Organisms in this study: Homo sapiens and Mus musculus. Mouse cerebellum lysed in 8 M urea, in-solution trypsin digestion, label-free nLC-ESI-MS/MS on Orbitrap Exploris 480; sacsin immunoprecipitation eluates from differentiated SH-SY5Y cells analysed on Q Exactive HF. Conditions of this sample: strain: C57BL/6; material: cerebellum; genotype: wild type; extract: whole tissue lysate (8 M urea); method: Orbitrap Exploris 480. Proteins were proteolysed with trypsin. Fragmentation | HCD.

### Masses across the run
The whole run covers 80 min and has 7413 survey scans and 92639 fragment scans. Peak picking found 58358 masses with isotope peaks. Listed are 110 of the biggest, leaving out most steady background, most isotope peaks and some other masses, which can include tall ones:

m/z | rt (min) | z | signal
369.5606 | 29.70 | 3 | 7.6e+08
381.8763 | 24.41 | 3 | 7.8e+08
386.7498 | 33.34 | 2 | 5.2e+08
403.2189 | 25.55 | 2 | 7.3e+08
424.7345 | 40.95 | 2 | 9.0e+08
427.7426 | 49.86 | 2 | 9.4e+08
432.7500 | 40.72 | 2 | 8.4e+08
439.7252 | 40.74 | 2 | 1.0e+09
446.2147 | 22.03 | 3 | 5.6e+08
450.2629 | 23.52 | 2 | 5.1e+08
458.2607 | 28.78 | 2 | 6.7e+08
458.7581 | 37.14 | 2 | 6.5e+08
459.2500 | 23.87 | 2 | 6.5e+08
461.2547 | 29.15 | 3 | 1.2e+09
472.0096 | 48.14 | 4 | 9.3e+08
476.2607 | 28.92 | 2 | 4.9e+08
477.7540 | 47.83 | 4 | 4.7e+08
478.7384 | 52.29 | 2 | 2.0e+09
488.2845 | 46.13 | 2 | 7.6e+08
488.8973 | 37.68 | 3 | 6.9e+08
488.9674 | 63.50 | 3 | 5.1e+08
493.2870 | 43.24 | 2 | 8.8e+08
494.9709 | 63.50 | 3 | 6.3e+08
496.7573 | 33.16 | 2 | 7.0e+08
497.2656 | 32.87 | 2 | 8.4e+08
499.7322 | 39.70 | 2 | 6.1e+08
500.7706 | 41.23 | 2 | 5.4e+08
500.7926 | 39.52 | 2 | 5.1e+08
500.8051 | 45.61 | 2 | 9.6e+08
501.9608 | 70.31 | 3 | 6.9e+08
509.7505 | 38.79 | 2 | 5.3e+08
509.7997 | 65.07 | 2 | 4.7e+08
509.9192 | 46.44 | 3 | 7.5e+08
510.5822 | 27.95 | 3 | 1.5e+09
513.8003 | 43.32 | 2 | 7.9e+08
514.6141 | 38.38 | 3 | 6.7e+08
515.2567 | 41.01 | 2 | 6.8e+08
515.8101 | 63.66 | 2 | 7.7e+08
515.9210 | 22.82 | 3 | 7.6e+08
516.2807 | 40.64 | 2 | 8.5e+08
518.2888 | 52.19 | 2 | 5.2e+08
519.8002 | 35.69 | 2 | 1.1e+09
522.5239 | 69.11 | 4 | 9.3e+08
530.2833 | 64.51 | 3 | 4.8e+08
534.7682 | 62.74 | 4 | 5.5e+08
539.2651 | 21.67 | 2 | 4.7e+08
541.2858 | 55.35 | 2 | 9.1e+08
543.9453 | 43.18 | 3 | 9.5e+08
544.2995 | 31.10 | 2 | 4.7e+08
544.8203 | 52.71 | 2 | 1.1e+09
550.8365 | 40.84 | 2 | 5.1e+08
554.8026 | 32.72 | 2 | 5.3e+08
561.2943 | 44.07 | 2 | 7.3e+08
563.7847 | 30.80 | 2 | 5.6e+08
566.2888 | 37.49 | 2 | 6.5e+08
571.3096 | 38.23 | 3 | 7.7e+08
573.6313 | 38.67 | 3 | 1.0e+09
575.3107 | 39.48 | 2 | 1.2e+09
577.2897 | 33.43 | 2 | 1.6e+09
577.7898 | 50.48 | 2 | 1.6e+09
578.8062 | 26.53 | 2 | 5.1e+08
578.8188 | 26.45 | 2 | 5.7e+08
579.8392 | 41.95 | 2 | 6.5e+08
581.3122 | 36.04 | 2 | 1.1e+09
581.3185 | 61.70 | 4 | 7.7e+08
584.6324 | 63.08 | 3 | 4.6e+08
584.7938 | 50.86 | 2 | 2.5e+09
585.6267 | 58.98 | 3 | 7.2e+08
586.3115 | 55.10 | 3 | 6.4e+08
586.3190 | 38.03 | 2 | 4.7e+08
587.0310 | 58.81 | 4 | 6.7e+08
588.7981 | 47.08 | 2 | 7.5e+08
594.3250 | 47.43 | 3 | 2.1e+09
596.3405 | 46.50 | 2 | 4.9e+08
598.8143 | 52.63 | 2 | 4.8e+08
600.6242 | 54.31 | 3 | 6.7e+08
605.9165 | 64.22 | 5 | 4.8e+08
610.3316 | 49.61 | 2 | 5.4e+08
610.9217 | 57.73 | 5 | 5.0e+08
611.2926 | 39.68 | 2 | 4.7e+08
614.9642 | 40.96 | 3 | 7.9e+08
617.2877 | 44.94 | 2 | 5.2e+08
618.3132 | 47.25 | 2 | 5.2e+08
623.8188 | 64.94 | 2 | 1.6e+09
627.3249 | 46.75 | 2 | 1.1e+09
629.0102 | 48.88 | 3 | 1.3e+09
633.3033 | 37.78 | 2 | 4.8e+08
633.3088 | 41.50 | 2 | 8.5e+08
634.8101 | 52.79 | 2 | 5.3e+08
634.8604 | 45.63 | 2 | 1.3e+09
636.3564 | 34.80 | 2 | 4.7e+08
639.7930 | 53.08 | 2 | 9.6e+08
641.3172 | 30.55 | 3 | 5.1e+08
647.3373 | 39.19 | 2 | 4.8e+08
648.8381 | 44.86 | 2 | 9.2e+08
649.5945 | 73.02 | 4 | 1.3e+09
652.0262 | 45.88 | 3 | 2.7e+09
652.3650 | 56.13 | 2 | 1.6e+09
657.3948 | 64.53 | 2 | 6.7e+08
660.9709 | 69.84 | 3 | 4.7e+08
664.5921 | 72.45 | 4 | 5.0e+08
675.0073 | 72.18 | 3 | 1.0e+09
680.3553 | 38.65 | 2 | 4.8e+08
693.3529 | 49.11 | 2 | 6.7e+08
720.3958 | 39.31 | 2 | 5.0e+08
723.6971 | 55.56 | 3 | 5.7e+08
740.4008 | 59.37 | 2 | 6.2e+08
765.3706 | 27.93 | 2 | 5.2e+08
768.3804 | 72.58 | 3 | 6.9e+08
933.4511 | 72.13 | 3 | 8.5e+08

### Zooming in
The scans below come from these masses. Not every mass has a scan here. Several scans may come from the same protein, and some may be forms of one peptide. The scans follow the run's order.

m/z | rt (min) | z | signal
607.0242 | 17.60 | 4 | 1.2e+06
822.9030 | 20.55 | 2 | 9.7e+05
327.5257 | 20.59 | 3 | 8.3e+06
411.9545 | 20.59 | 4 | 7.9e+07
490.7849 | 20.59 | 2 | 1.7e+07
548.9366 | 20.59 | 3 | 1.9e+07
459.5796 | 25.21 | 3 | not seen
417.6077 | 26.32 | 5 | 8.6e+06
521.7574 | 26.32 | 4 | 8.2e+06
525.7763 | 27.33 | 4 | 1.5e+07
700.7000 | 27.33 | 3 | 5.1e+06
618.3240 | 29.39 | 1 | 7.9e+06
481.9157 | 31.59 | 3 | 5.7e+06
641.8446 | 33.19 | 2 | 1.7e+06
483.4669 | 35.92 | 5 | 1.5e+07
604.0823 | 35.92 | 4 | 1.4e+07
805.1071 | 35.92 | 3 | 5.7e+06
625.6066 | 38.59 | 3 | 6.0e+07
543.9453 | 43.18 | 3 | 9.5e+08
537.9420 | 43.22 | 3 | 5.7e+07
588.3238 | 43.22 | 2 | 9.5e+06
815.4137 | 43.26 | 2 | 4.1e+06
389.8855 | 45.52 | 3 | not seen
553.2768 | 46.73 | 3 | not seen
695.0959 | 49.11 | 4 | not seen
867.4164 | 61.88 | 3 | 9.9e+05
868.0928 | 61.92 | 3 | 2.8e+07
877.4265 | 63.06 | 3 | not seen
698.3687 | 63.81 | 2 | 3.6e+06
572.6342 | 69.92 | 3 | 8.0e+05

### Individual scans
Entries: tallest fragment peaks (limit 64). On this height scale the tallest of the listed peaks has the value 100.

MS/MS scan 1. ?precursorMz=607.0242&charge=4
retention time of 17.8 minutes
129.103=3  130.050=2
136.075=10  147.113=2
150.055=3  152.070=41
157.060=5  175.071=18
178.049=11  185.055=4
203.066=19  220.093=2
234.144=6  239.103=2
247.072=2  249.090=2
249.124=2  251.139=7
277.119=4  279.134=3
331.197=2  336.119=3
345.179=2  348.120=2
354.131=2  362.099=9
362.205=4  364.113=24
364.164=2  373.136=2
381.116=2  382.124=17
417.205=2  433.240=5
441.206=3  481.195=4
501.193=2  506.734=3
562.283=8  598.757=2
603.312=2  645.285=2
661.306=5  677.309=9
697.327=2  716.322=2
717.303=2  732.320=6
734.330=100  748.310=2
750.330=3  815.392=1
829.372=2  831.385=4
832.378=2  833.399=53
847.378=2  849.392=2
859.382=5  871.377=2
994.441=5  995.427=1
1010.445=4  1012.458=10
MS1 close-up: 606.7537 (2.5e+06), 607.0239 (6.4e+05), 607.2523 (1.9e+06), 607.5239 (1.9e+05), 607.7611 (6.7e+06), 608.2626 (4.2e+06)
Proposed sequence: [Acetyl]-HQGVM[Oxidation]VGM[Oxidation]GQKDSYVGDEAQSK
Match confidence: 85%
From: Actin, cytoplasmic 1 (Actb, P60710) (or a close relative)
Fragment ions: 129.103 [y(1)-H2O], 136.075 [immonium Y], 147.113 [y(1)], 175.071 [internal-DS-CO], 185.055 [internal-DS-H2O], 203.066 [internal-DS], 234.144 [y(2)], 345.179 [y(3)-NH3], 362.205 [y(3)], 373.136 [internal-GDEA], 417.205 [y(8)++], 433.240 [y(4)], 562.283 [y(5)], 677.309 [y(6)], 716.322 [y(7)-H2O], 717.303 [y(7)-NH3], 734.330 [y(7)], 750.330 [b(7)-NH3], 815.392 [y(8)-H2O], 833.399 [y(8)]

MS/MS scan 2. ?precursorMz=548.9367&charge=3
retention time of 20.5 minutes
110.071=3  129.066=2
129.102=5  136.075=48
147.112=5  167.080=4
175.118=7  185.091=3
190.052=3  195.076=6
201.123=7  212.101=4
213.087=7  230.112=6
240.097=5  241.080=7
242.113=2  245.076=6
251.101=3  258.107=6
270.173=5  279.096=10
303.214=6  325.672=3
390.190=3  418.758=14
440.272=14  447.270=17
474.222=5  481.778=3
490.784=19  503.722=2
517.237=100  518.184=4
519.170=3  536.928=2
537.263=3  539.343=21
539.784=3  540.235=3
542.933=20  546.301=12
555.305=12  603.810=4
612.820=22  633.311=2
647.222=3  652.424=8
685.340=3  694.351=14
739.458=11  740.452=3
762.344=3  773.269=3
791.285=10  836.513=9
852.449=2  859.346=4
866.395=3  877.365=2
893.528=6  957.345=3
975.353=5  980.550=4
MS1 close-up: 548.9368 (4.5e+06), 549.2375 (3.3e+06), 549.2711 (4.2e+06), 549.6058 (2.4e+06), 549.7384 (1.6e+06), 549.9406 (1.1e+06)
Proposed sequence: QEYDESGPSIVHRK
Match confidence: 99%
From: Actin, cytoplasmic 1 (Actb, P60710) (or a close relative)
Fragment ions: 110.071 [immonium H], 129.102 [y(1)-H2O], 136.075 [immonium Y], 147.112 [y(1)], 167.080 [internal-PS-H2O], 185.091 [internal-PS], 201.123 [internal-SI], 230.112 [a(2)], 240.097 [b(2)-H2O], 241.080 [b(2)-NH3], 242.113 [internal-SGP], 245.076 [internal-DE], 251.101 [internal-YD-CO], 258.107 [b(2)], 270.173 [y(4)++], 279.096 [internal-YD], 303.214 [y(2)], 418.758 [y(7)++], 440.272 [y(3)], 447.270 [y(8)++], 481.778 [y(9)-H2O++], 490.784 [y(9)++], 518.184 [b(4)-H2O], 519.170 [b(4)-NH3], 539.343 [y(4)], 542.933 [parent-H2O+++], 546.301 [y(10)-H2O++], 555.305 [y(10)++], 603.810 [y(11)-H2O++], 612.820 [y(11)++], 647.222 [b(5)-H2O], 652.424 [y(5)], 685.340 [y(12)-H2O++], 694.351 [y(12)++], 739.458 [y(6)], 791.285 [b(7)-H2O], 836.513 [y(7)], 893.528 [y(8)], 980.550 [y(9)]

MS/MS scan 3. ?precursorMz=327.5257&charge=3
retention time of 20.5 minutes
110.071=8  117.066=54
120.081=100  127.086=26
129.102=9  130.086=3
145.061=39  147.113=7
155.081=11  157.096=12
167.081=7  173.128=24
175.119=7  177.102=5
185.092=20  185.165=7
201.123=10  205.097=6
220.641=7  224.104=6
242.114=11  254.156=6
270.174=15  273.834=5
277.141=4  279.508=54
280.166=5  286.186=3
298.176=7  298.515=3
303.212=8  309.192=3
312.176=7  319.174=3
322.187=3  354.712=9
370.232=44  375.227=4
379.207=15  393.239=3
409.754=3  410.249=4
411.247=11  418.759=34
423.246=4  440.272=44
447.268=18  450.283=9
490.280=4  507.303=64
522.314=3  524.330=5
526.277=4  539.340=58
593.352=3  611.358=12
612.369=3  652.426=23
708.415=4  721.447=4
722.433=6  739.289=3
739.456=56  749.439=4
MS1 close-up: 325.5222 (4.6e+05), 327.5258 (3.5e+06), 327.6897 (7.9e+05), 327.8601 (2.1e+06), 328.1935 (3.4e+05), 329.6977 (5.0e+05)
Relative to scan 2, the neutral mass is about 664.23 Da lighter. The two peak together, so the shorter may have broken off the longer in the ion source. Shared peaks include scan 2's y(2), y(3), y(4), y(4)++, y(5), y(6), y(7)++ and y(8)++.
Proposed sequence: SGPSIVHRK
Match confidence: 99%
From: Actin, cytoplasmic 1 (Actb, P60710) (or a close relative)
Fragment ions: 110.071 [immonium H], 117.066 [a(2)], 127.086 [internal-GP-CO], 129.102 [y(1)-H2O], 130.086 [y(1)-NH3], 145.061 [b(2)], 147.113 [y(1)], 155.081 [internal-GP], 157.096 [internal-PS-CO], 167.081 [internal-PS-H2O], 173.128 [internal-SI-CO], 185.092 [internal-PS], 201.123 [internal-SI], 220.641 [y(3)++], 224.104 [b(3)-H2O], 242.114 [b(3)], 270.174 [y(4)++], 279.508 [y(7)+++], 280.166 [internal-PSI-H2O], 286.186 [y(2)-NH3], 298.176 [internal-PSI], 298.515 [y(8)+++], 303.212 [y(2)], 370.232 [y(6)++], 409.754 [y(7)-H2O++], 410.249 [y(7)-NH3++], 418.759 [y(7)++], 423.246 [y(3)-NH3], 440.272 [y(3)], 447.268 [y(8)++], 522.314 [y(4)-NH3], 539.340 [y(4)], 652.426 [y(5)], 721.447 [y(6)-H2O], 722.433 [y(6)-NH3], 739.456 [y(6)]

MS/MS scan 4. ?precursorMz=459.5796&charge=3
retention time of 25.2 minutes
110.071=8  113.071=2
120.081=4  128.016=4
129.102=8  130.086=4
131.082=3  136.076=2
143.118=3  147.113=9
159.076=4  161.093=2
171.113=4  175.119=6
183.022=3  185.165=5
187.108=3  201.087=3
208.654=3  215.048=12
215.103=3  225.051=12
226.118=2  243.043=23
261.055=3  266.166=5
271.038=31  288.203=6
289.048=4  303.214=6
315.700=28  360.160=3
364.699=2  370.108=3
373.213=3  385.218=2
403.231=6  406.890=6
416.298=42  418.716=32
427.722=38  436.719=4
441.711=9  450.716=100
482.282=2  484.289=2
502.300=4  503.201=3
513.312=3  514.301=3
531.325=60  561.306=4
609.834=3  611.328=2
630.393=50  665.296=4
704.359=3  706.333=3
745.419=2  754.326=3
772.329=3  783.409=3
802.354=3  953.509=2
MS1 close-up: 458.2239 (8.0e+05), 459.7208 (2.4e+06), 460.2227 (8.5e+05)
Proposed sequence: GTPPAGLATEAHVR
Match confidence: 90%
From: Endonuclease domain-containing 1 protein (Endod1, Q8C522)
Fragment ions: 110.071 [immonium H], 131.082 [a(2)], 159.076 [b(2)], 175.119 [y(1)], 406.890 [y(12)+++], 482.282 [y(4)], 561.306 [y(11)++], 609.834 [y(12)++], 611.328 [y(5)], 783.409 [y(7)], 953.509 [y(9)]

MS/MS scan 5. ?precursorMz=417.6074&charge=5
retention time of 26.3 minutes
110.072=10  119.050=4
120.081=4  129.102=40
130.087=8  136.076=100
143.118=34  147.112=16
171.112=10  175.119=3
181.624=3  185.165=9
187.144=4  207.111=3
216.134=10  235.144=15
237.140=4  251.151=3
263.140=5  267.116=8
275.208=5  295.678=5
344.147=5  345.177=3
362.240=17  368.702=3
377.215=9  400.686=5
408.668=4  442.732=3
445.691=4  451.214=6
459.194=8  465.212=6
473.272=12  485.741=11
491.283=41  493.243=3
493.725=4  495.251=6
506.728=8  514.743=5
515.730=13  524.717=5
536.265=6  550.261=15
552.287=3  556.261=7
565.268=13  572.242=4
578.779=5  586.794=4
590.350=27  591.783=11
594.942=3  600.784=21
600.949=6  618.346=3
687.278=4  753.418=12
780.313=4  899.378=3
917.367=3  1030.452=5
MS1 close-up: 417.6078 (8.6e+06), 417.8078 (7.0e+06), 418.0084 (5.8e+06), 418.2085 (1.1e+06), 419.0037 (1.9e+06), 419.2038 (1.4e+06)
Proposed sequence: AVIHYRDDETMYVESKK
Match confidence: 99%
From: Actin-related protein 2/3 complex subunit 2 (Arpc2, Q9CVB6)
Fragment ions: 110.072 [immonium H], 129.102 [y(1)-H2O], 130.087 [y(1)-NH3], 136.076 [immonium Y], 143.118 [a(2)], 147.112 [y(1)], 171.112 [b(2)], 181.624 [y(3)++], 216.134 [internal-SK], 235.144 [internal-YV-CO], 237.140 [y(4)-H2O++], 251.151 [internal-IH], 263.140 [internal-YV], 275.208 [y(2)], 295.678 [y(5)++], 345.177 [internal-ESK], 362.240 [y(3)], 368.702 [y(6)-NH3++], 377.215 [y(6)++], 442.732 [y(7)++], 473.272 [y(4)-H2O], 485.741 [b(8)++], 491.283 [y(4)], 550.261 [b(9)++], 590.350 [y(5)], 591.783 [b(10)-H2O++], 600.784 [b(10)++], 600.949 [y(14)+++], 753.418 [y(6)]

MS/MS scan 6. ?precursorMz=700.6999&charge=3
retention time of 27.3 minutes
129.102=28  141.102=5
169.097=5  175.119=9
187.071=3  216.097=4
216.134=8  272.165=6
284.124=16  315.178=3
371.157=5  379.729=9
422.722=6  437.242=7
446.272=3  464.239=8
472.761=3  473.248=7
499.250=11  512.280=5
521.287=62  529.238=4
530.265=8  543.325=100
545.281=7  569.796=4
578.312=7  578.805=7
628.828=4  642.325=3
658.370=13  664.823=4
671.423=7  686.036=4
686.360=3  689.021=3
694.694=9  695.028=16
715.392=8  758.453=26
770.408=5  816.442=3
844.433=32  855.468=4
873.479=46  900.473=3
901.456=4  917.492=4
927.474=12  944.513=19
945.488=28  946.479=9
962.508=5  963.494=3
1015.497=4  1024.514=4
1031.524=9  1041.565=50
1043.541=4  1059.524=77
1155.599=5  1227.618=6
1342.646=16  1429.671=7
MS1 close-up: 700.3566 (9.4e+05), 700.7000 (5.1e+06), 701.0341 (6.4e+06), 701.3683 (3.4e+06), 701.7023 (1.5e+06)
Proposed sequence: TGRVMLGETNPADSKPGTIR
Match confidence: 99%
From: Nucleoside diphosphate kinase (Nme1nme2, E9PZF0) (or a close relative)
Fragment ions: 141.102 [internal-PA-CO], 169.097 [internal-PA], 175.119 [y(1)], 187.071 [internal-GE], 216.097 [internal-TN], 216.134 [internal-SK], 272.165 [y(5)++], 284.124 [internal-PAD], 315.178 [b(3)], 371.157 [internal-PADS], 379.729 [y(7)++], 422.722 [b(8)++], 437.242 [y(8)++], 446.272 [y(4)], 464.239 [b(9)-H2O++], 472.761 [y(9)++], 473.248 [b(9)++], 499.250 [internal-PADSK], 512.280 [y(10)-H2O++], 521.287 [y(10)++], 530.265 [b(10)++], 543.325 [y(5)], 545.281 [b(5)], 578.312 [y(11)++], 628.828 [y(12)++], 658.370 [b(6)], 671.423 [y(6)], 694.694 [parent-H2O+++], 695.028 [parent-NH3+++], 715.392 [b(7)], 758.453 [y(7)], 816.442 [a(8)], 844.433 [b(8)], 855.468 [y(8)-H2O], 873.479 [y(8)], 917.492 [a(9)], 927.474 [b(9)-H2O], 944.513 [y(9)], 945.488 [b(9)], 962.508 [y(18)-H2O++], 963.494 [b(19)++], 1031.524 [a(10)], 1041.565 [y(10)], 1059.524 [b(10)], 1155.599 [y(11)], 1227.618 [b(12)], 1342.646 [b(13)], 1429.671 [b(14)]

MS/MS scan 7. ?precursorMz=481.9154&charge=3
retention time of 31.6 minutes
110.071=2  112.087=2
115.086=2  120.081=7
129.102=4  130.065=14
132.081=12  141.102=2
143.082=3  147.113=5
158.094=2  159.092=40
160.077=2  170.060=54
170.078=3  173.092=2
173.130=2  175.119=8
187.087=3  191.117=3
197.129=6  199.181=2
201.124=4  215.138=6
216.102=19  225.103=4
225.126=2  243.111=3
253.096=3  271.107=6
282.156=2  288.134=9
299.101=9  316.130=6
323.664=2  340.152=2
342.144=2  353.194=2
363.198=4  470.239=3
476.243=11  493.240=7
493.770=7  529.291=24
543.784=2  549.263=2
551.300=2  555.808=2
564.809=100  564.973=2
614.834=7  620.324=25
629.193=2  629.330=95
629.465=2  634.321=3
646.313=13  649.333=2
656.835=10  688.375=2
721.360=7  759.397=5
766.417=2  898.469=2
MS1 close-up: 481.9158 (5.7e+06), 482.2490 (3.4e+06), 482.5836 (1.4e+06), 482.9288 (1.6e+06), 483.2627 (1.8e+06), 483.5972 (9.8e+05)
Proposed sequence: WEAAARLPGESTR
Match confidence: 99%
From: Epimerase family protein SDR39U1 (Sdr39u1, Q5M8N4)
Fragment ions: 112.087 [immonium R-NH3], 115.086 [internal-AA-CO], 143.082 [internal-AA], 158.094 [y(1)-NH3], 159.092 [immonium W], 175.119 [y(1)], 288.134 [a(2)], 316.130 [b(2)], 323.664 [y(6)++], 353.194 [y(10)+++], 363.198 [y(3)], 476.243 [parent-NH3+++], 493.770 [y(9)++], 529.291 [y(10)++], 549.263 [y(5)], 555.808 [y(11)-H2O++], 564.809 [y(11)++], 620.324 [y(12)-H2O++], 629.330 [y(12)++], 646.313 [y(6)], 759.397 [y(7)], 898.469 [y(8)-NH3]

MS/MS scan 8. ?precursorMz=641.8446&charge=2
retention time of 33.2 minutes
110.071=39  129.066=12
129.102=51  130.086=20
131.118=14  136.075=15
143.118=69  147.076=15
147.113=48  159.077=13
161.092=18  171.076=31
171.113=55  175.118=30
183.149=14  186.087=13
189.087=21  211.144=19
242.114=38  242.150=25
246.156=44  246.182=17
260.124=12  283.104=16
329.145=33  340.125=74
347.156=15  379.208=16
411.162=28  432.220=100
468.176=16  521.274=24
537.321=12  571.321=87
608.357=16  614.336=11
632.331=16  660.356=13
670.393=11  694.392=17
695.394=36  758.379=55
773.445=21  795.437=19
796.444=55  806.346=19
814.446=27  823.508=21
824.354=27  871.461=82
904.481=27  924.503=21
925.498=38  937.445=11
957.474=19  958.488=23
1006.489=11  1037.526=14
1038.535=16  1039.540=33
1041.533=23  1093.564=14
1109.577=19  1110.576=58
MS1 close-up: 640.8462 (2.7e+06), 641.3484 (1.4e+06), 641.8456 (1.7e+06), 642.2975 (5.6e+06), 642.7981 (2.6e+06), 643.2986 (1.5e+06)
Proposed sequence: LQHMILADDVK
Match confidence: 99%
From: N-acylneuraminate-9-phosphatase (Nanp, Q9CPT3)
Fragment ions: 110.071 [immonium H], 129.102 [y(1)-H2O], 130.086 [y(1)-NH3], 147.113 [y(1)], 242.150 [b(2)], 246.182 [y(2)], 379.208 [b(3)], 521.274 [y(9)++], 660.356 [y(6)], 773.445 [y(7)], 904.481 [y(8)], 1041.533 [y(9)]

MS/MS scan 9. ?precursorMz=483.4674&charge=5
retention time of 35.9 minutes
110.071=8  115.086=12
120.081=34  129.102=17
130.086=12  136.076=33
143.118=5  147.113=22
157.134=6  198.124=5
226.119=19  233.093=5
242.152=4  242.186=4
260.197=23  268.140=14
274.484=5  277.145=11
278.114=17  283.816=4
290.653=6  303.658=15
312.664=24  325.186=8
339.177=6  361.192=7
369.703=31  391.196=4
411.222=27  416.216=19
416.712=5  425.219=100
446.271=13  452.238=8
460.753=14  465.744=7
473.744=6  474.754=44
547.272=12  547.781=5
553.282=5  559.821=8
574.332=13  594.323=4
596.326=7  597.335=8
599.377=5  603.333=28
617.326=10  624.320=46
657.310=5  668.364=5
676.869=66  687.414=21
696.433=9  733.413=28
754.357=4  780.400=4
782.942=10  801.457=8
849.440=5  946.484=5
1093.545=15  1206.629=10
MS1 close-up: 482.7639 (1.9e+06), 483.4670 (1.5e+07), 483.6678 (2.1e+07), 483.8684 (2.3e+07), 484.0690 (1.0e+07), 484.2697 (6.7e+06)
Proposed sequence: RASHTAPQVLFSHREPPLELK
Match confidence: 99%
From: Actin-related protein 2/3 complex subunit 2 (Arpc2, Q9CVB6)
Fragment ions: 110.071 [immonium H], 120.081 [immonium F], 129.102 [y(1)-H2O], 130.086 [y(1)-NH3], 147.113 [y(1)], 198.124 [internal-PQ-CO], 226.119 [internal-PQ], 242.186 [y(2)-H2O], 260.197 [y(2)], 268.140 [b(5)-H2O++], 277.145 [b(5)++], 283.816 [b(8)+++], 303.658 [b(6)-H2O++], 312.664 [b(6)++], 325.186 [internal-PQV], 361.192 [b(7)++], 416.216 [b(8)-H2O++], 416.712 [b(8)-NH3++], 425.219 [b(8)++], 452.238 [b(4)], 465.744 [b(9)-H2O++], 474.754 [b(9)++], 553.282 [b(5)], 559.821 [y(9)++], 594.323 [y(10)-H2O++], 596.326 [a(6)], 597.335 [y(15)+++], 599.377 [y(5)], 603.333 [y(10)++], 624.320 [b(6)], 668.364 [y(11)-NH3++], 676.869 [y(11)++], 696.433 [y(6)], 733.413 [y(12)++], 782.942 [y(13)++], 849.440 [b(8)]
Looks chimeric with: YNLQSALR/2 at m/z 482.76, with 278.114 [b(2)], 391.196 [b(3)], 446.271 [y(4)], 574.332 [y(5)], 687.414 [y(6)], 801.457 [y(7)]

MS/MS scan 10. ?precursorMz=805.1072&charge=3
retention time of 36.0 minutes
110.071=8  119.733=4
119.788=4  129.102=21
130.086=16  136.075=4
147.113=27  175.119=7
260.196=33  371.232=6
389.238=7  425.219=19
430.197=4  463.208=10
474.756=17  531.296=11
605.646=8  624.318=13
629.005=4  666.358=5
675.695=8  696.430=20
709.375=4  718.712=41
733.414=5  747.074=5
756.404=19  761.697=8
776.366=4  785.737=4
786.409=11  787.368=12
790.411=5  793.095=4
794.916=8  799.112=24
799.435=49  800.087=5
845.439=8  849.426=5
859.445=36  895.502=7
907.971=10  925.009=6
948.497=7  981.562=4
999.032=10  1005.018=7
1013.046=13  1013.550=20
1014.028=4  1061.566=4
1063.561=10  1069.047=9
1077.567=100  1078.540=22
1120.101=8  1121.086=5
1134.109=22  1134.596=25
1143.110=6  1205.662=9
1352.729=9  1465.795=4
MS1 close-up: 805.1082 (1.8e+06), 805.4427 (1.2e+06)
The same neutral mass as scan 9, in a different charge state and at about the same time. Recurring here: scan 9's b(6), b(8), b(8)++, b(9)++, y(1), y(2), y(6) and y(12)++.
Proposed sequence: RASHTAPQVLFSHREPPLELK
Match confidence: 99%
From: Actin-related protein 2/3 complex subunit 2 (Arpc2, Q9CVB6)
Fragment ions: 110.071 [immonium H], 129.102 [y(1)-H2O], 130.086 [y(1)-NH3], 147.113 [y(1)], 260.196 [y(2)], 371.232 [y(3)-H2O], 389.238 [y(3)], 425.219 [b(8)++], 474.756 [b(9)++], 531.296 [b(10)++], 624.318 [b(6)], 696.430 [y(6)], 733.414 [y(12)++], 786.409 [b(14)-NH3++], 794.916 [b(14)++], 799.112 [parent-H2O+++], 799.435 [parent-NH3+++], 849.426 [b(8)], 859.445 [b(15)++], 895.502 [y(15)++], 907.971 [b(16)++], 948.497 [b(9)], 981.562 [y(8)], 1013.046 [b(18)++], 1013.550 [b(18)++ isotope], 1061.566 [b(10)], 1069.047 [b(19)-NH3++], 1077.567 [b(19)++], 1120.101 [y(20)-H2O++], 1134.109 [b(20)++], 1205.662 [y(10)], 1352.729 [y(11)], 1465.795 [y(12)]

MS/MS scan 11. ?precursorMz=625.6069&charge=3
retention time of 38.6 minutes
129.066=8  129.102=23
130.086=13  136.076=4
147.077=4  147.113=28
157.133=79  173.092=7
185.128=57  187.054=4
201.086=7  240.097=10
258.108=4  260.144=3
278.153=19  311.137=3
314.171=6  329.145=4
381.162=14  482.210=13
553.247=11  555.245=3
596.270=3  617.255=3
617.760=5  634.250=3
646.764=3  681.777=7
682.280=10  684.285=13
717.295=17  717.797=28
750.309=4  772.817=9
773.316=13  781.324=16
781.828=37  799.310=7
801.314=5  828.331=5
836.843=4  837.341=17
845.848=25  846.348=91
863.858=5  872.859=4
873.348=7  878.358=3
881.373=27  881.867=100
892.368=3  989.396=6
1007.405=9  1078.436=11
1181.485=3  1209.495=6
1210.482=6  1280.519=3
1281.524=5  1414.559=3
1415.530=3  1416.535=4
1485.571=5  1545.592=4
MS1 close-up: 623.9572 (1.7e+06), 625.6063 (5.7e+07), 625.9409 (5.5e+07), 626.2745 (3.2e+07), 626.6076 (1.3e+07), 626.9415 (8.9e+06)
Proposed sequence: LAEQAERYDDMATCMK
Match confidence: 99%
From: 14-3-3 protein theta (Ywhaq, P68254)
Fragment ions: 129.102 [y(1)-H2O], 130.086 [y(1)-NH3], 136.076 [immonium Y], 147.113 [y(1)], 157.133 [a(2)], 173.092 [internal-AT], 185.128 [b(2)], 201.086 [internal-AE], 240.097 [internal-EQ-H2O], 258.108 [internal-EQ], 260.144 [y(2)-H2O], 278.153 [y(2)], 311.137 [internal-AEQ-H2O], 314.171 [b(3)], 329.145 [internal-AEQ], 381.162 [y(3)], 482.210 [y(4)], 553.247 [y(5)], 596.270 [b(10)++], 617.255 [y(10)++], 681.777 [y(11)++], 682.280 [y(11)++ isotope], 684.285 [y(6)], 717.295 [y(12)++], 717.797 [y(12)++ isotope], 772.817 [y(13)-NH3++], 773.316 [y(13)-NH3++ isotope], 781.324 [y(13)++], 799.310 [y(7)], 836.843 [y(14)-H2O++], 837.341 [y(14)-NH3++], 845.848 [y(14)++], 872.859 [y(15)-NH3++], 881.373 [y(15)++]

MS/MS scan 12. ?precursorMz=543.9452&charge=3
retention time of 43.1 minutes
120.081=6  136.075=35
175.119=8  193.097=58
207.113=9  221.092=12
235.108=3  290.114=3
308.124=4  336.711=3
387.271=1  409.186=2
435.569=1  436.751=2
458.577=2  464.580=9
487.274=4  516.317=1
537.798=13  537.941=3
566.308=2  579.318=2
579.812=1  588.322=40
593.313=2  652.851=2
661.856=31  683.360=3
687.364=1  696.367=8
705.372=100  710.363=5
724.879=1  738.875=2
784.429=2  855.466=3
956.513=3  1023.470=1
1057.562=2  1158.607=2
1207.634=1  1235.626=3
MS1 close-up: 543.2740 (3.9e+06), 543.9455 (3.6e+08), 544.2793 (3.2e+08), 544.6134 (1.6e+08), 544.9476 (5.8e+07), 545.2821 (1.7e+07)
Proposed sequence: GYSFTTTAEREIVR
Match confidence: 99%
From: Actin, cytoplasmic 1 (Actb, P60710) (or a close relative)
Fragment ions: 120.081 [immonium F], 136.075 [immonium Y], 175.119 [y(1)], 193.097 [a(2)], 207.113 [internal-SF-CO], 221.092 [b(2)], 235.108 [internal-SF], 290.114 [b(3)-H2O], 308.124 [b(3)], 336.711 [y(5)++], 387.271 [y(3)], 436.751 [y(7)++], 487.274 [y(8)++], 516.317 [y(4)], 537.798 [y(9)++], 537.941 [parent-H2O+++], 579.318 [y(10)-H2O++], 579.812 [y(10)-NH3++], 588.322 [y(10)++], 652.851 [y(11)-H2O++], 661.856 [y(11)++], 696.367 [y(12)-H2O++], 705.372 [y(12)++], 784.429 [y(6)-NH3], 855.466 [y(7)-NH3], 956.513 [y(8)-NH3], 1057.562 [y(9)-NH3], 1158.607 [y(10)-NH3]

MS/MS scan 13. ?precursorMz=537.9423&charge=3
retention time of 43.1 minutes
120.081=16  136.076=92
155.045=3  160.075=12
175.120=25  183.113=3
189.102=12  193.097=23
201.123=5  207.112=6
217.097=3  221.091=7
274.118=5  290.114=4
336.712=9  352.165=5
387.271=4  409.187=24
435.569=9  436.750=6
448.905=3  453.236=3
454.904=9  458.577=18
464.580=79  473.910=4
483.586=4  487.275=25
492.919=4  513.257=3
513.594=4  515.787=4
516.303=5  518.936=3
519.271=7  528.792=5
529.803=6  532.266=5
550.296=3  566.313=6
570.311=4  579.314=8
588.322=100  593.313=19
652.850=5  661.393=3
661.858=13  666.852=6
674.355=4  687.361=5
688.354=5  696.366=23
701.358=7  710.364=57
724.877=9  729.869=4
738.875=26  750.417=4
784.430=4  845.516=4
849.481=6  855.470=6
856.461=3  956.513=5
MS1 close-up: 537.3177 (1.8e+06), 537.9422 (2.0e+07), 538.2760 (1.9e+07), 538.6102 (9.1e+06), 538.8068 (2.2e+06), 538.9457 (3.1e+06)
Relative to scan 12, the neutral mass is about 18.01 Da lighter. Recurring here: that scan's b(2), y(1), y(3), y(5)++, y(7)++ and y(8)++. Shifted by that mass, divided by the ion's charge: scan 12's y(9)++ to 528.792, y(10)++ to 579.314, y(11)++ to 652.850, y(12)++ to 696.366.
Proposed sequence: GYSFTT[Dehydrated]TAEREIVR
Match confidence: 65%
Other contenders: GYS[Dehydrated]FTTTAEREIVR [20%]
From: Actin, cytoplasmic 1 (Actb, P60710) (or a close relative)
Fragment ions, taking the likeliest candidate: 120.081 [immonium F], 136.076 [immonium Y], 175.120 [y(1)], 193.097 [a(2)], 221.091 [b(2)], 290.114 [b(3)-H2O], 336.712 [y(5)++], 387.271 [y(3)], 435.569 [y(11)+++], 436.750 [y(7)++], 464.580 [y(12)+++], 487.275 [y(8)++], 518.936 [y(13)+++], 528.792 [y(9)++], 532.266 [parent-NH3+++], 570.311 [y(10)-H2O++], 579.314 [y(10)++], 652.850 [y(11)++], 687.361 [y(12)-H2O++], 696.366 [y(12)++], 784.430 [y(6)-NH3], 855.470 [y(7)-NH3], 956.513 [y(8)-NH3]

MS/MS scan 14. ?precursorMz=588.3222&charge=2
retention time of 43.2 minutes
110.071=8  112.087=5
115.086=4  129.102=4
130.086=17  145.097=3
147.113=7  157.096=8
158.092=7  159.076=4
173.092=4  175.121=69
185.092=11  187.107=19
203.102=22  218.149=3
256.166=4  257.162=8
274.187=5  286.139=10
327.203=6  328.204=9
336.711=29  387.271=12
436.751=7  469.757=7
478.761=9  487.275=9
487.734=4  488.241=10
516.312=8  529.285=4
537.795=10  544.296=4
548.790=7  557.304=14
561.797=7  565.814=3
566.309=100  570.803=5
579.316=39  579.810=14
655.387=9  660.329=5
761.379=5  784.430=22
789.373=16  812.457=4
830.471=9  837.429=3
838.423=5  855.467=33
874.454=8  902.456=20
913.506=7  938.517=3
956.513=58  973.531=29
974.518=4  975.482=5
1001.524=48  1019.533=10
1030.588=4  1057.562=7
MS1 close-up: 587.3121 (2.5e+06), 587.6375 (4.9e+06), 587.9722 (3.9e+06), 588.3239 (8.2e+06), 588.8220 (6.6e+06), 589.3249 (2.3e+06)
Against scan 12, the neutral mass is about 454.18 Da lighter. Shared peaks include scan 12's y(1), y(3), y(4), y(5)++, y(7)++, y(8)++ and y(9)++.
Proposed sequence: TTTAEREIVR
Match confidence: 99%
From: Actin, cytoplasmic 1 (Actb, P60710) (or a close relative)
Fragment ions: 112.087 [immonium R-NH3], 145.097 [internal-TA-CO], 158.092 [y(1)-NH3], 173.092 [internal-TA], 175.121 [y(1)], 185.092 [b(2)-H2O], 203.102 [b(2)], 257.162 [y(2)-NH3], 274.187 [y(2)], 286.139 [b(3)-H2O], 336.711 [y(5)++], 387.271 [y(3)], 436.751 [y(7)++], 478.761 [y(8)-NH3++], 487.275 [y(8)++], 516.312 [y(4)], 529.285 [y(9)-NH3++], 537.795 [y(9)++], 579.316 [parent-H2O++], 579.810 [parent-NH3++], 655.387 [y(5)-NH3], 660.329 [b(6)], 761.379 [a(7)], 784.430 [y(6)-NH3], 789.373 [b(7)], 855.467 [y(7)-NH3], 902.456 [b(8)], 956.513 [y(8)-NH3], 973.531 [a(9)], 1001.524 [b(9)], 1057.562 [y(9)-NH3]

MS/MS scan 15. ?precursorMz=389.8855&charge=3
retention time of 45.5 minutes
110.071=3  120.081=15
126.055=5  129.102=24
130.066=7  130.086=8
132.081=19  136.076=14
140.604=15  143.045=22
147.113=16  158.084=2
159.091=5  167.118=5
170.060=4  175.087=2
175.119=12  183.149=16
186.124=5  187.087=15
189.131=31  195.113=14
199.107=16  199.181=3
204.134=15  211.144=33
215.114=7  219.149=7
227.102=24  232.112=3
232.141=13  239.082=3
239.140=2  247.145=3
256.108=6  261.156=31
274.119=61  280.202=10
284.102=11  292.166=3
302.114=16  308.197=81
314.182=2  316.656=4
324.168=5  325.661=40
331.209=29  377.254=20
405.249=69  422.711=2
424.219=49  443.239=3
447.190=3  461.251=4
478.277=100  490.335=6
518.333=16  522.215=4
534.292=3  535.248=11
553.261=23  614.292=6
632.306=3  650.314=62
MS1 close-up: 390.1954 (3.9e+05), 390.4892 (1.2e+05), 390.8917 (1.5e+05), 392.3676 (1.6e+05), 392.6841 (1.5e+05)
Proposed sequence: PLPPLPEYGGK
Match confidence: 99%
From: ATP synthase peripheral stalk subunit b, mitochondrial (Atp5pb, Q9CQQ7)
Fragment ions: 129.102 [y(1)-H2O], 130.086 [y(1)-NH3], 136.076 [immonium Y], 147.113 [y(1)], 167.118 [internal-PP-CO], 183.149 [a(2)], 186.124 [y(2)-H2O], 195.113 [internal-PP], 199.107 [internal-PE-CO], 204.134 [y(2)], 211.144 [b(2)], 227.102 [internal-PE], 261.156 [y(3)], 280.202 [a(3)], 308.197 [b(3)], 316.656 [y(6)-H2O++], 325.661 [y(6)++], 377.254 [a(4)], 405.249 [b(4)], 424.219 [y(4)], 447.190 [internal-PEYG], 490.335 [a(5)], 518.333 [b(5)], 534.292 [internal-PPLPE], 535.248 [y(5)-H2O], 553.261 [y(5)], 632.306 [y(6)-H2O], 650.314 [y(6)]

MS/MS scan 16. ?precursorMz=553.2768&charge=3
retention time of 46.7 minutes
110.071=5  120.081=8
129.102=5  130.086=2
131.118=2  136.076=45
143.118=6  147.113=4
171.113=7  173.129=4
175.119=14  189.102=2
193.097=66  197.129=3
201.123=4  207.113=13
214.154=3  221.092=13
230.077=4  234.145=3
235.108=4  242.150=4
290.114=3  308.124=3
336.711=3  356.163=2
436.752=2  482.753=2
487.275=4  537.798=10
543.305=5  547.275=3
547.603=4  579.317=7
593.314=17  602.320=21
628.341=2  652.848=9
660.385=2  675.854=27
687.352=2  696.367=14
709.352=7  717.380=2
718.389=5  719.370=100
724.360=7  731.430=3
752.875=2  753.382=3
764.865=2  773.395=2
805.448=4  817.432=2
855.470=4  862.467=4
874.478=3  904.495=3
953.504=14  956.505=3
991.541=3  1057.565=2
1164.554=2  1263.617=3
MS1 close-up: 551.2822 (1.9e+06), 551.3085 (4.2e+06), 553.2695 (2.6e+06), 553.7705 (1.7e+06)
Relative to scan 12, this peptide measures about 27.99 Da heavier. The peaks in common include that scan's b(2), b(3), y(1), y(5)++, y(7)++, y(8)++ and y(9)++. Shifted by that mass, divided by the ion's charge: scan 12's y(10)++ to 602.320, y(11)++ to 675.854, y(12)++ to 719.370.
Proposed sequence: GYSFT[Formyl]TTAEREIVR
Match confidence: 90%
From: Actin, cytoplasmic 1 (Actb, P60710) (or a close relative)
Fragment ions: 120.081 [immonium F], 136.076 [immonium Y], 175.119 [y(1)], 193.097 [a(2)], 207.113 [internal-SF-CO], 221.092 [b(2)], 235.108 [internal-SF], 290.114 [b(3)-H2O], 308.124 [b(3)], 336.711 [y(5)++], 436.752 [y(7)++], 487.275 [y(8)++], 537.798 [y(9)++], 547.275 [parent-H2O+++], 547.603 [parent-NH3+++], 593.314 [y(10)-H2O++], 602.320 [y(10)++], 675.854 [y(11)++], 719.370 [y(12)++], 855.470 [y(7)-NH3], 1057.565 [y(9)-NH3]

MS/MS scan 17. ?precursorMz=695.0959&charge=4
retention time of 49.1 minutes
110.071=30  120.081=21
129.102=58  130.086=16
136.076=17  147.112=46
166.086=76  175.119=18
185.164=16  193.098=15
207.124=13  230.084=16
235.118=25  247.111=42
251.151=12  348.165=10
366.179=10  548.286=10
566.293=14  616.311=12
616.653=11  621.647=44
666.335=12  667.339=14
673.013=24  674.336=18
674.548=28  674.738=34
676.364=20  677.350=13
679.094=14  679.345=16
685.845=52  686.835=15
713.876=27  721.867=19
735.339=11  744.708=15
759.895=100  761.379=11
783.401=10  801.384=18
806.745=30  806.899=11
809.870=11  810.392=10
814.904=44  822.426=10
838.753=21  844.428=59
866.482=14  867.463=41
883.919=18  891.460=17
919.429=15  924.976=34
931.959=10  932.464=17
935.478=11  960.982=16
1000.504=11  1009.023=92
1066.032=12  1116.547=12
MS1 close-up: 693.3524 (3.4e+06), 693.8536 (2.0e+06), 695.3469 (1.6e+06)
Proposed sequence: VM[Oxidation]LGETNPADSKPGTIRGDFCIQVGR
Match confidence: 90%
From: Nucleoside diphosphate kinase (Nme1nme2, E9PZF0) (or a close relative)
Fragment ions: 120.081 [immonium F], 175.119 [y(1)], 247.111 [b(2)], 673.013 [y(19)+++], 674.336 [y(12)-NH3++], 744.708 [y(21)+++], 759.895 [y(14)++], 806.745 [y(23)+++], 822.426 [y(7)], 844.428 [y(24)+++], 867.463 [y(16)++], 919.429 [y(8)-H2O], 924.976 [y(17)++], 1000.504 [y(19)-NH3++], 1009.023 [y(19)++], 1066.032 [y(20)++], 1116.547 [y(21)++]

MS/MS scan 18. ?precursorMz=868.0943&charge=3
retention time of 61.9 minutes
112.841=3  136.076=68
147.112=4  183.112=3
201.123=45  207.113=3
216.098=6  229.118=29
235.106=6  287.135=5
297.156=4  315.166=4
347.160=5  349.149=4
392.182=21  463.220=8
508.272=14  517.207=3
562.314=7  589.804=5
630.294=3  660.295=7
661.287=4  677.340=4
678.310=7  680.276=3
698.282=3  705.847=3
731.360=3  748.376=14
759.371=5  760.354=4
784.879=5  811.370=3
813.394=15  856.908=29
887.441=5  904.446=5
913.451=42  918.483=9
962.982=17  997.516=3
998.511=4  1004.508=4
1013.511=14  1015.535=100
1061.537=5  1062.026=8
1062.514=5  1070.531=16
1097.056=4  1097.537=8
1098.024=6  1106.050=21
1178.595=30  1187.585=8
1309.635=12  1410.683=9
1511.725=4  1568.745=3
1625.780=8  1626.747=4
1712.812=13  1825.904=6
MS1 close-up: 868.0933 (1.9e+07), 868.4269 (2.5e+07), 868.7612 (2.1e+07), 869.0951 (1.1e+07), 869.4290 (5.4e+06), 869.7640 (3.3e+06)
Proposed sequence: DLYANTVLSGGTTMYPGIADRMQK
Match confidence: 50%
Other contenders: DLYANTVLSGGTTMYPGLADRMQK [50%]
From: Actin, cytoplasmic 1 (Actb, P60710) (or a close relative)
Fragment ions, taking the likeliest candidate: 136.076 [immonium Y], 147.112 [y(1)], 201.123 [a(2)], 207.113 [internal-YA-CO], 216.098 [internal-NT], 229.118 [b(2)], 235.106 [internal-YA], 287.135 [internal-ANT], 297.156 [internal-NTV-H2O], 315.166 [internal-NTV], 349.149 [internal-YAN], 392.182 [b(3)], 463.220 [b(4)], 508.272 [y(9)++], 562.314 [y(4)], 589.804 [y(10)++], 660.295 [b(6)-H2O], 661.287 [b(6)-NH3], 677.340 [y(5)], 678.310 [b(6)], 705.847 [y(12)++], 748.376 [y(6)], 759.371 [b(7)-H2O], 760.354 [b(7)-NH3], 784.879 [y(14)++], 813.394 [y(15)++], 856.908 [y(16)++], 904.446 [y(17)-H2O++], 913.451 [y(17)++], 918.483 [y(8)], 962.982 [y(18)++], 997.516 [y(9)-H2O], 998.511 [y(9)-NH3], 1004.508 [y(19)-H2O++], 1013.511 [y(19)++], 1015.535 [y(9)], 1062.026 [y(20)-NH3++], 1070.531 [y(20)++], 1097.537 [y(21)-NH3++], 1106.050 [y(21)++], 1178.595 [y(10)], 1187.585 [y(22)++], 1309.635 [y(11)], 1410.683 [y(12)], 1511.725 [y(13)], 1568.745 [y(14)], 1625.780 [y(15)], 1712.812 [y(16)], 1825.904 [y(17)]

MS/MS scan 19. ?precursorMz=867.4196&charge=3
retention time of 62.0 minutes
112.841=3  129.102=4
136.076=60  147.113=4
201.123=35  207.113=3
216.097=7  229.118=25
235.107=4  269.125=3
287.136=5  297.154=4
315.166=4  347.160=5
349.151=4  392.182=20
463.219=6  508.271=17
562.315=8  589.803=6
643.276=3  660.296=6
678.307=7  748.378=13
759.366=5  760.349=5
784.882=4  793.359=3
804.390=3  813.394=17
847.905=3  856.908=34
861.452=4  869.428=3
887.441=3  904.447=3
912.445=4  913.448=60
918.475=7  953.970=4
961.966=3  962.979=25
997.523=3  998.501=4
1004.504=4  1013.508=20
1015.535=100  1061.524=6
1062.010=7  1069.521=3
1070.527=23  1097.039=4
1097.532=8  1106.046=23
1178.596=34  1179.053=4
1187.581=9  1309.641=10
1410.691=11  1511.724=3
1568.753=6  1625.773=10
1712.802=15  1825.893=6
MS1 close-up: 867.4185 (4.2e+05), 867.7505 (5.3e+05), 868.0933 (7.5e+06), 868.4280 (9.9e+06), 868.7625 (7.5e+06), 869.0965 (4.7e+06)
Proposed sequence: DLYANTVLSGGT[Dehydrated]TM[Oxidation]YPGIADRMQK
Match confidence: 25%
Other contenders: DLYANTVLSGGT[Dehydrated]TM[Oxidation]YPGLADRMQK [25%]; DLYANTVLSGGTT[Dehydrated]M[Oxidation]YPGIADRMQK [25%]; DLYANTVLS[Dehydrated]GGTTM[Oxidation]YPGIADRMQK [5%]
From: Actin, cytoplasmic 1 (Actb, P60710) (or a close relative)
Fragment ions, taking the likeliest candidate: 129.102 [y(1)-H2O], 136.076 [immonium Y], 147.113 [y(1)], 201.123 [a(2)], 207.113 [internal-YA-CO], 216.097 [internal-NT], 229.118 [b(2)], 235.107 [internal-YA], 269.125 [internal-ANT-H2O], 287.136 [internal-ANT], 297.154 [internal-NTV-H2O], 315.166 [internal-NTV], 349.151 [internal-YAN], 392.182 [b(3)], 463.219 [b(4)], 508.271 [y(9)++], 562.315 [y(4)], 589.803 [y(10)++], 660.296 [b(6)-H2O], 678.307 [b(6)], 748.378 [y(6)], 759.366 [b(7)-H2O], 760.349 [b(7)-NH3], 861.452 [y(7)], 912.445 [y(17)++], 918.475 [y(8)], 961.966 [y(18)++], 997.523 [y(9)-H2O], 998.501 [y(9)-NH3], 1015.535 [y(9)], 1069.521 [y(20)++], 1178.596 [y(10)]

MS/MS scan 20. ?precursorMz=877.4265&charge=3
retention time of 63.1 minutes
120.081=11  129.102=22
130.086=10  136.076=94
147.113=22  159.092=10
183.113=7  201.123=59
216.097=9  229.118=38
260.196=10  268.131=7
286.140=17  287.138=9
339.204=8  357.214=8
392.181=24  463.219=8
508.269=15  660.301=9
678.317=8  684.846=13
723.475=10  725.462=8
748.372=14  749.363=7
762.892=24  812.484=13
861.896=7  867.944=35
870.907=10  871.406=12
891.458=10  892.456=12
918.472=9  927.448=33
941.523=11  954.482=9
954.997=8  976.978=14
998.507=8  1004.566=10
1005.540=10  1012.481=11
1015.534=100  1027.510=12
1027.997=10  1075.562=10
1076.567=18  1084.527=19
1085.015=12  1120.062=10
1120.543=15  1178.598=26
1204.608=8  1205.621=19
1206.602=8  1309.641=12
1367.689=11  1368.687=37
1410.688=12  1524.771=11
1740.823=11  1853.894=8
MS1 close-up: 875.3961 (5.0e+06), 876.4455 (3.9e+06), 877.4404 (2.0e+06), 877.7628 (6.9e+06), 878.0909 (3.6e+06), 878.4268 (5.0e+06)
Proposed sequence: DLYANTVLS[Formyl]GGTTMYPGIADRMQK
Match confidence: 35%
Other contenders: DLYANTVLS[Formyl]GGTTMYPGLADRMQK [35%]; DLYANTVLSGGT[Formyl]TMYPGIADRMQK [15%]
From: Actin, cytoplasmic 1 (Actb, P60710) (or a close relative)
Fragment ions, taking the likeliest candidate: 129.102 [y(1)-H2O], 130.086 [y(1)-NH3], 136.076 [immonium Y], 147.113 [y(1)], 201.123 [a(2)], 216.097 [internal-NT], 229.118 [b(2)], 268.131 [internal-LS[Formyl]G-H2O], 286.140 [internal-LS[Formyl]G], 339.204 [internal-PGIA], 392.181 [b(3)], 463.219 [b(4)], 508.269 [y(9)++], 660.301 [b(6)-H2O], 678.317 [b(6)], 748.372 [y(6)], 861.896 [y(16)-H2O++], 870.907 [y(16)++], 871.406 [y(16)++ isotope], 927.448 [y(17)++], 976.978 [y(18)++], 998.507 [y(9)-NH3], 1015.534 [y(9)], 1027.510 [y(19)++], 1084.527 [y(20)++], 1178.598 [y(10)], 1309.641 [y(11)], 1410.688 [y(12)], 1853.894 [y(17)]

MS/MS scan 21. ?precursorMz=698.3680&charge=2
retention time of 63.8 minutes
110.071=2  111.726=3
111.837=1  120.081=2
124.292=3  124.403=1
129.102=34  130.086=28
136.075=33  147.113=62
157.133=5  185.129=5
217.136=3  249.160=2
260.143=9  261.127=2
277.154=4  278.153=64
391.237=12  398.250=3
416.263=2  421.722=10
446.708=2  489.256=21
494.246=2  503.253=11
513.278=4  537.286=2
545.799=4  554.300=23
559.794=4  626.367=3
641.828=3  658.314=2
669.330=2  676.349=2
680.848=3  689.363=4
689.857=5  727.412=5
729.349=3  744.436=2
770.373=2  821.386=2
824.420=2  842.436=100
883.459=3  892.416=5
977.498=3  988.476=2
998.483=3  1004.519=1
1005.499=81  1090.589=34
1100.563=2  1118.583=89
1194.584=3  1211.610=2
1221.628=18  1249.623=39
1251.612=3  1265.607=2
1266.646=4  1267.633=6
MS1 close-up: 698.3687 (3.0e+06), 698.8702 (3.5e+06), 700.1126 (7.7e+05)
Proposed sequence: LAGRDLTDYLMK
Match confidence: 99%
From: Actin, cytoplasmic 1 (Actb, P60710) (or a close relative)
Fragment ions: 129.102 [y(1)-H2O], 130.086 [y(1)-NH3], 136.075 [immonium Y], 147.113 [y(1)], 157.133 [a(2)], 185.129 [b(2)], 249.160 [internal-YL-CO], 260.143 [y(2)-H2O], 261.127 [y(2)-NH3], 277.154 [internal-YL], 278.153 [y(2)], 391.237 [y(3)], 398.250 [b(4)], 421.722 [b(8)++], 494.246 [b(9)-H2O++], 503.253 [b(9)++], 513.278 [b(5)], 554.300 [y(4)], 559.794 [b(10)++], 626.367 [b(6)], 641.828 [y(11)++], 669.330 [y(5)], 689.363 [parent-H2O++], 689.857 [parent-NH3++], 727.412 [b(7)], 770.373 [y(6)], 824.420 [b(8)-H2O], 842.436 [b(8)], 883.459 [y(7)], 977.498 [a(9)], 988.476 [b(9)-NH3], 998.483 [y(8)], 1005.499 [b(9)], 1090.589 [a(10)], 1100.563 [b(10)-H2O], 1118.583 [b(10)], 1194.584 [y(10)-NH3], 1211.610 [y(10)], 1221.628 [a(11)], 1249.623 [b(11)], 1265.607 [y(11)-NH3]

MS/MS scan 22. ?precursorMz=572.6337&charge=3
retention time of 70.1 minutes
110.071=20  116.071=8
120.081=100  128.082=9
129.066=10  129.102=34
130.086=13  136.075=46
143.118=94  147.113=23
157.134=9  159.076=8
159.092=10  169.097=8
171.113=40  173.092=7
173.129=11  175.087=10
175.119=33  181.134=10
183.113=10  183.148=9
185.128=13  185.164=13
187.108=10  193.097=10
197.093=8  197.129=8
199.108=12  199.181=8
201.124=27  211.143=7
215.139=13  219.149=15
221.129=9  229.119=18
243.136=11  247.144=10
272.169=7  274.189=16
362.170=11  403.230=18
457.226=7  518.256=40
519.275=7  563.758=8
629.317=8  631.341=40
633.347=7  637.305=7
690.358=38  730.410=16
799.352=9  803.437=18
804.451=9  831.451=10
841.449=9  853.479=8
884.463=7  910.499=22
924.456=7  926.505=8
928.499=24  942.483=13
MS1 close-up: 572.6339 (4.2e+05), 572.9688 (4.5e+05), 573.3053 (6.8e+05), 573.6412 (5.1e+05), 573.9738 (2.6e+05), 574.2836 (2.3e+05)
Proposed sequence: unidentified

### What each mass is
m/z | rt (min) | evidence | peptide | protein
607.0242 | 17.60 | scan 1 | [Acetyl]-HQGVM[Oxidation]VGM[Oxidation]GQKDSYVGDEAQSK | Actb (or a close relative)
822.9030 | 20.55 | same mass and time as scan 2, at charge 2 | QEYDESGPSIVHRK | Actb (or a close relative)
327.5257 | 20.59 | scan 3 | SGPSIVHRK | Actb (or a close relative)
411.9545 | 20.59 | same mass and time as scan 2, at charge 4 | QEYDESGPSIVHRK | Actb (or a close relative)
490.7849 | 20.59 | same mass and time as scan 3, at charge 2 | SGPSIVHRK | Actb (or a close relative)
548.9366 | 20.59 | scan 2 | QEYDESGPSIVHRK | Actb (or a close relative)
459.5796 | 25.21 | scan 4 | GTPPAGLATEAHVR | Endod1
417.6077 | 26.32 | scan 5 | AVIHYRDDETMYVESKK | Arpc2
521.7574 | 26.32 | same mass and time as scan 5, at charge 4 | AVIHYRDDETMYVESKK | Arpc2
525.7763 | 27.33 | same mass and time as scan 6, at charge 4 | TGRVMLGETNPADSKPGTIR | Nme1nme2 (or a close relative)
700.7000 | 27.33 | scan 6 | TGRVMLGETNPADSKPGTIR | Nme1nme2 (or a close relative)
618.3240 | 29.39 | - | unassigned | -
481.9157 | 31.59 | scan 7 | WEAAARLPGESTR | Sdr39u1
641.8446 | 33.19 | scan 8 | LQHMILADDVK | Nanp
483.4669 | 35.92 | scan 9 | RASHTAPQVLFSHREPPLELK | Arpc2
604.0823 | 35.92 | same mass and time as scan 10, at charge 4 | RASHTAPQVLFSHREPPLELK | Arpc2
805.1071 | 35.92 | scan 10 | RASHTAPQVLFSHREPPLELK | Arpc2
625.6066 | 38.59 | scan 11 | LAEQAERYDDMATCMK | Ywhaq
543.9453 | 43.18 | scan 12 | GYSFTTTAEREIVR | Actb (or a close relative)
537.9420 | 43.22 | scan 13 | GYSFTT[Dehydrated]TAEREIVR (site uncertain) | Actb (or a close relative)
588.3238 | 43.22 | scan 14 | TTTAEREIVR | Actb (or a close relative)
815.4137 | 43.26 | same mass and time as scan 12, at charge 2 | GYSFTTTAEREIVR | Actb (or a close relative)
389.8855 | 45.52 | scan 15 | PLPPLPEYGGK | Atp5pb
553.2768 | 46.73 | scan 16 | GYSFT[Formyl]TTAEREIVR | Actb (or a close relative)
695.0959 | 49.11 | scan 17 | VM[Oxidation]LGETNPADSKPGTIRGDFCIQVGR | Nme1nme2 (or a close relative)
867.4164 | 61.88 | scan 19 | DLYANTVLSGGT[Dehydrated]TM[Oxidation]YPGIADRMQK (site uncertain) | Actb (or a close relative)
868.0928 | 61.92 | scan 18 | DLYANTVLSGGTTMYPGIADRMQK (I or L uncertain) | Actb (or a close relative)
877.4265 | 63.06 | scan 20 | DLYANTVLS[Formyl]GGTTMYPGIADRMQK (site uncertain) | Actb (or a close relative)
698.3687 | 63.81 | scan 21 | LAGRDLTDYLMK | Actb (or a close relative)
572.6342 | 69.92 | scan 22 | unassigned | -

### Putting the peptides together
- Scans 1, 2, 3, 12, 13, 14, 16, 18, 19, 20 and 21: 7 peptides of Actin, cytoplasmic 1 (Actb, P60710). These scans cover residues 40-61, 180-191, 197-210, 292-315 and 360-373 of its 375 residues. Each could also come from a close relative.
- Scans 5, 9 and 10: 2 peptides of Actin-related protein 2/3 complex subunit 2 (Arpc2, Q9CVB6). These scans cover residues 142-158 and 190-210 of its 300 residues.
- Scans 6 and 17: 2 peptides of Nucleoside diphosphate kinase (Nme1nme2, E9PZF0). These scans cover residues 86-114 of its 267 residues. Each could also come from a close relative.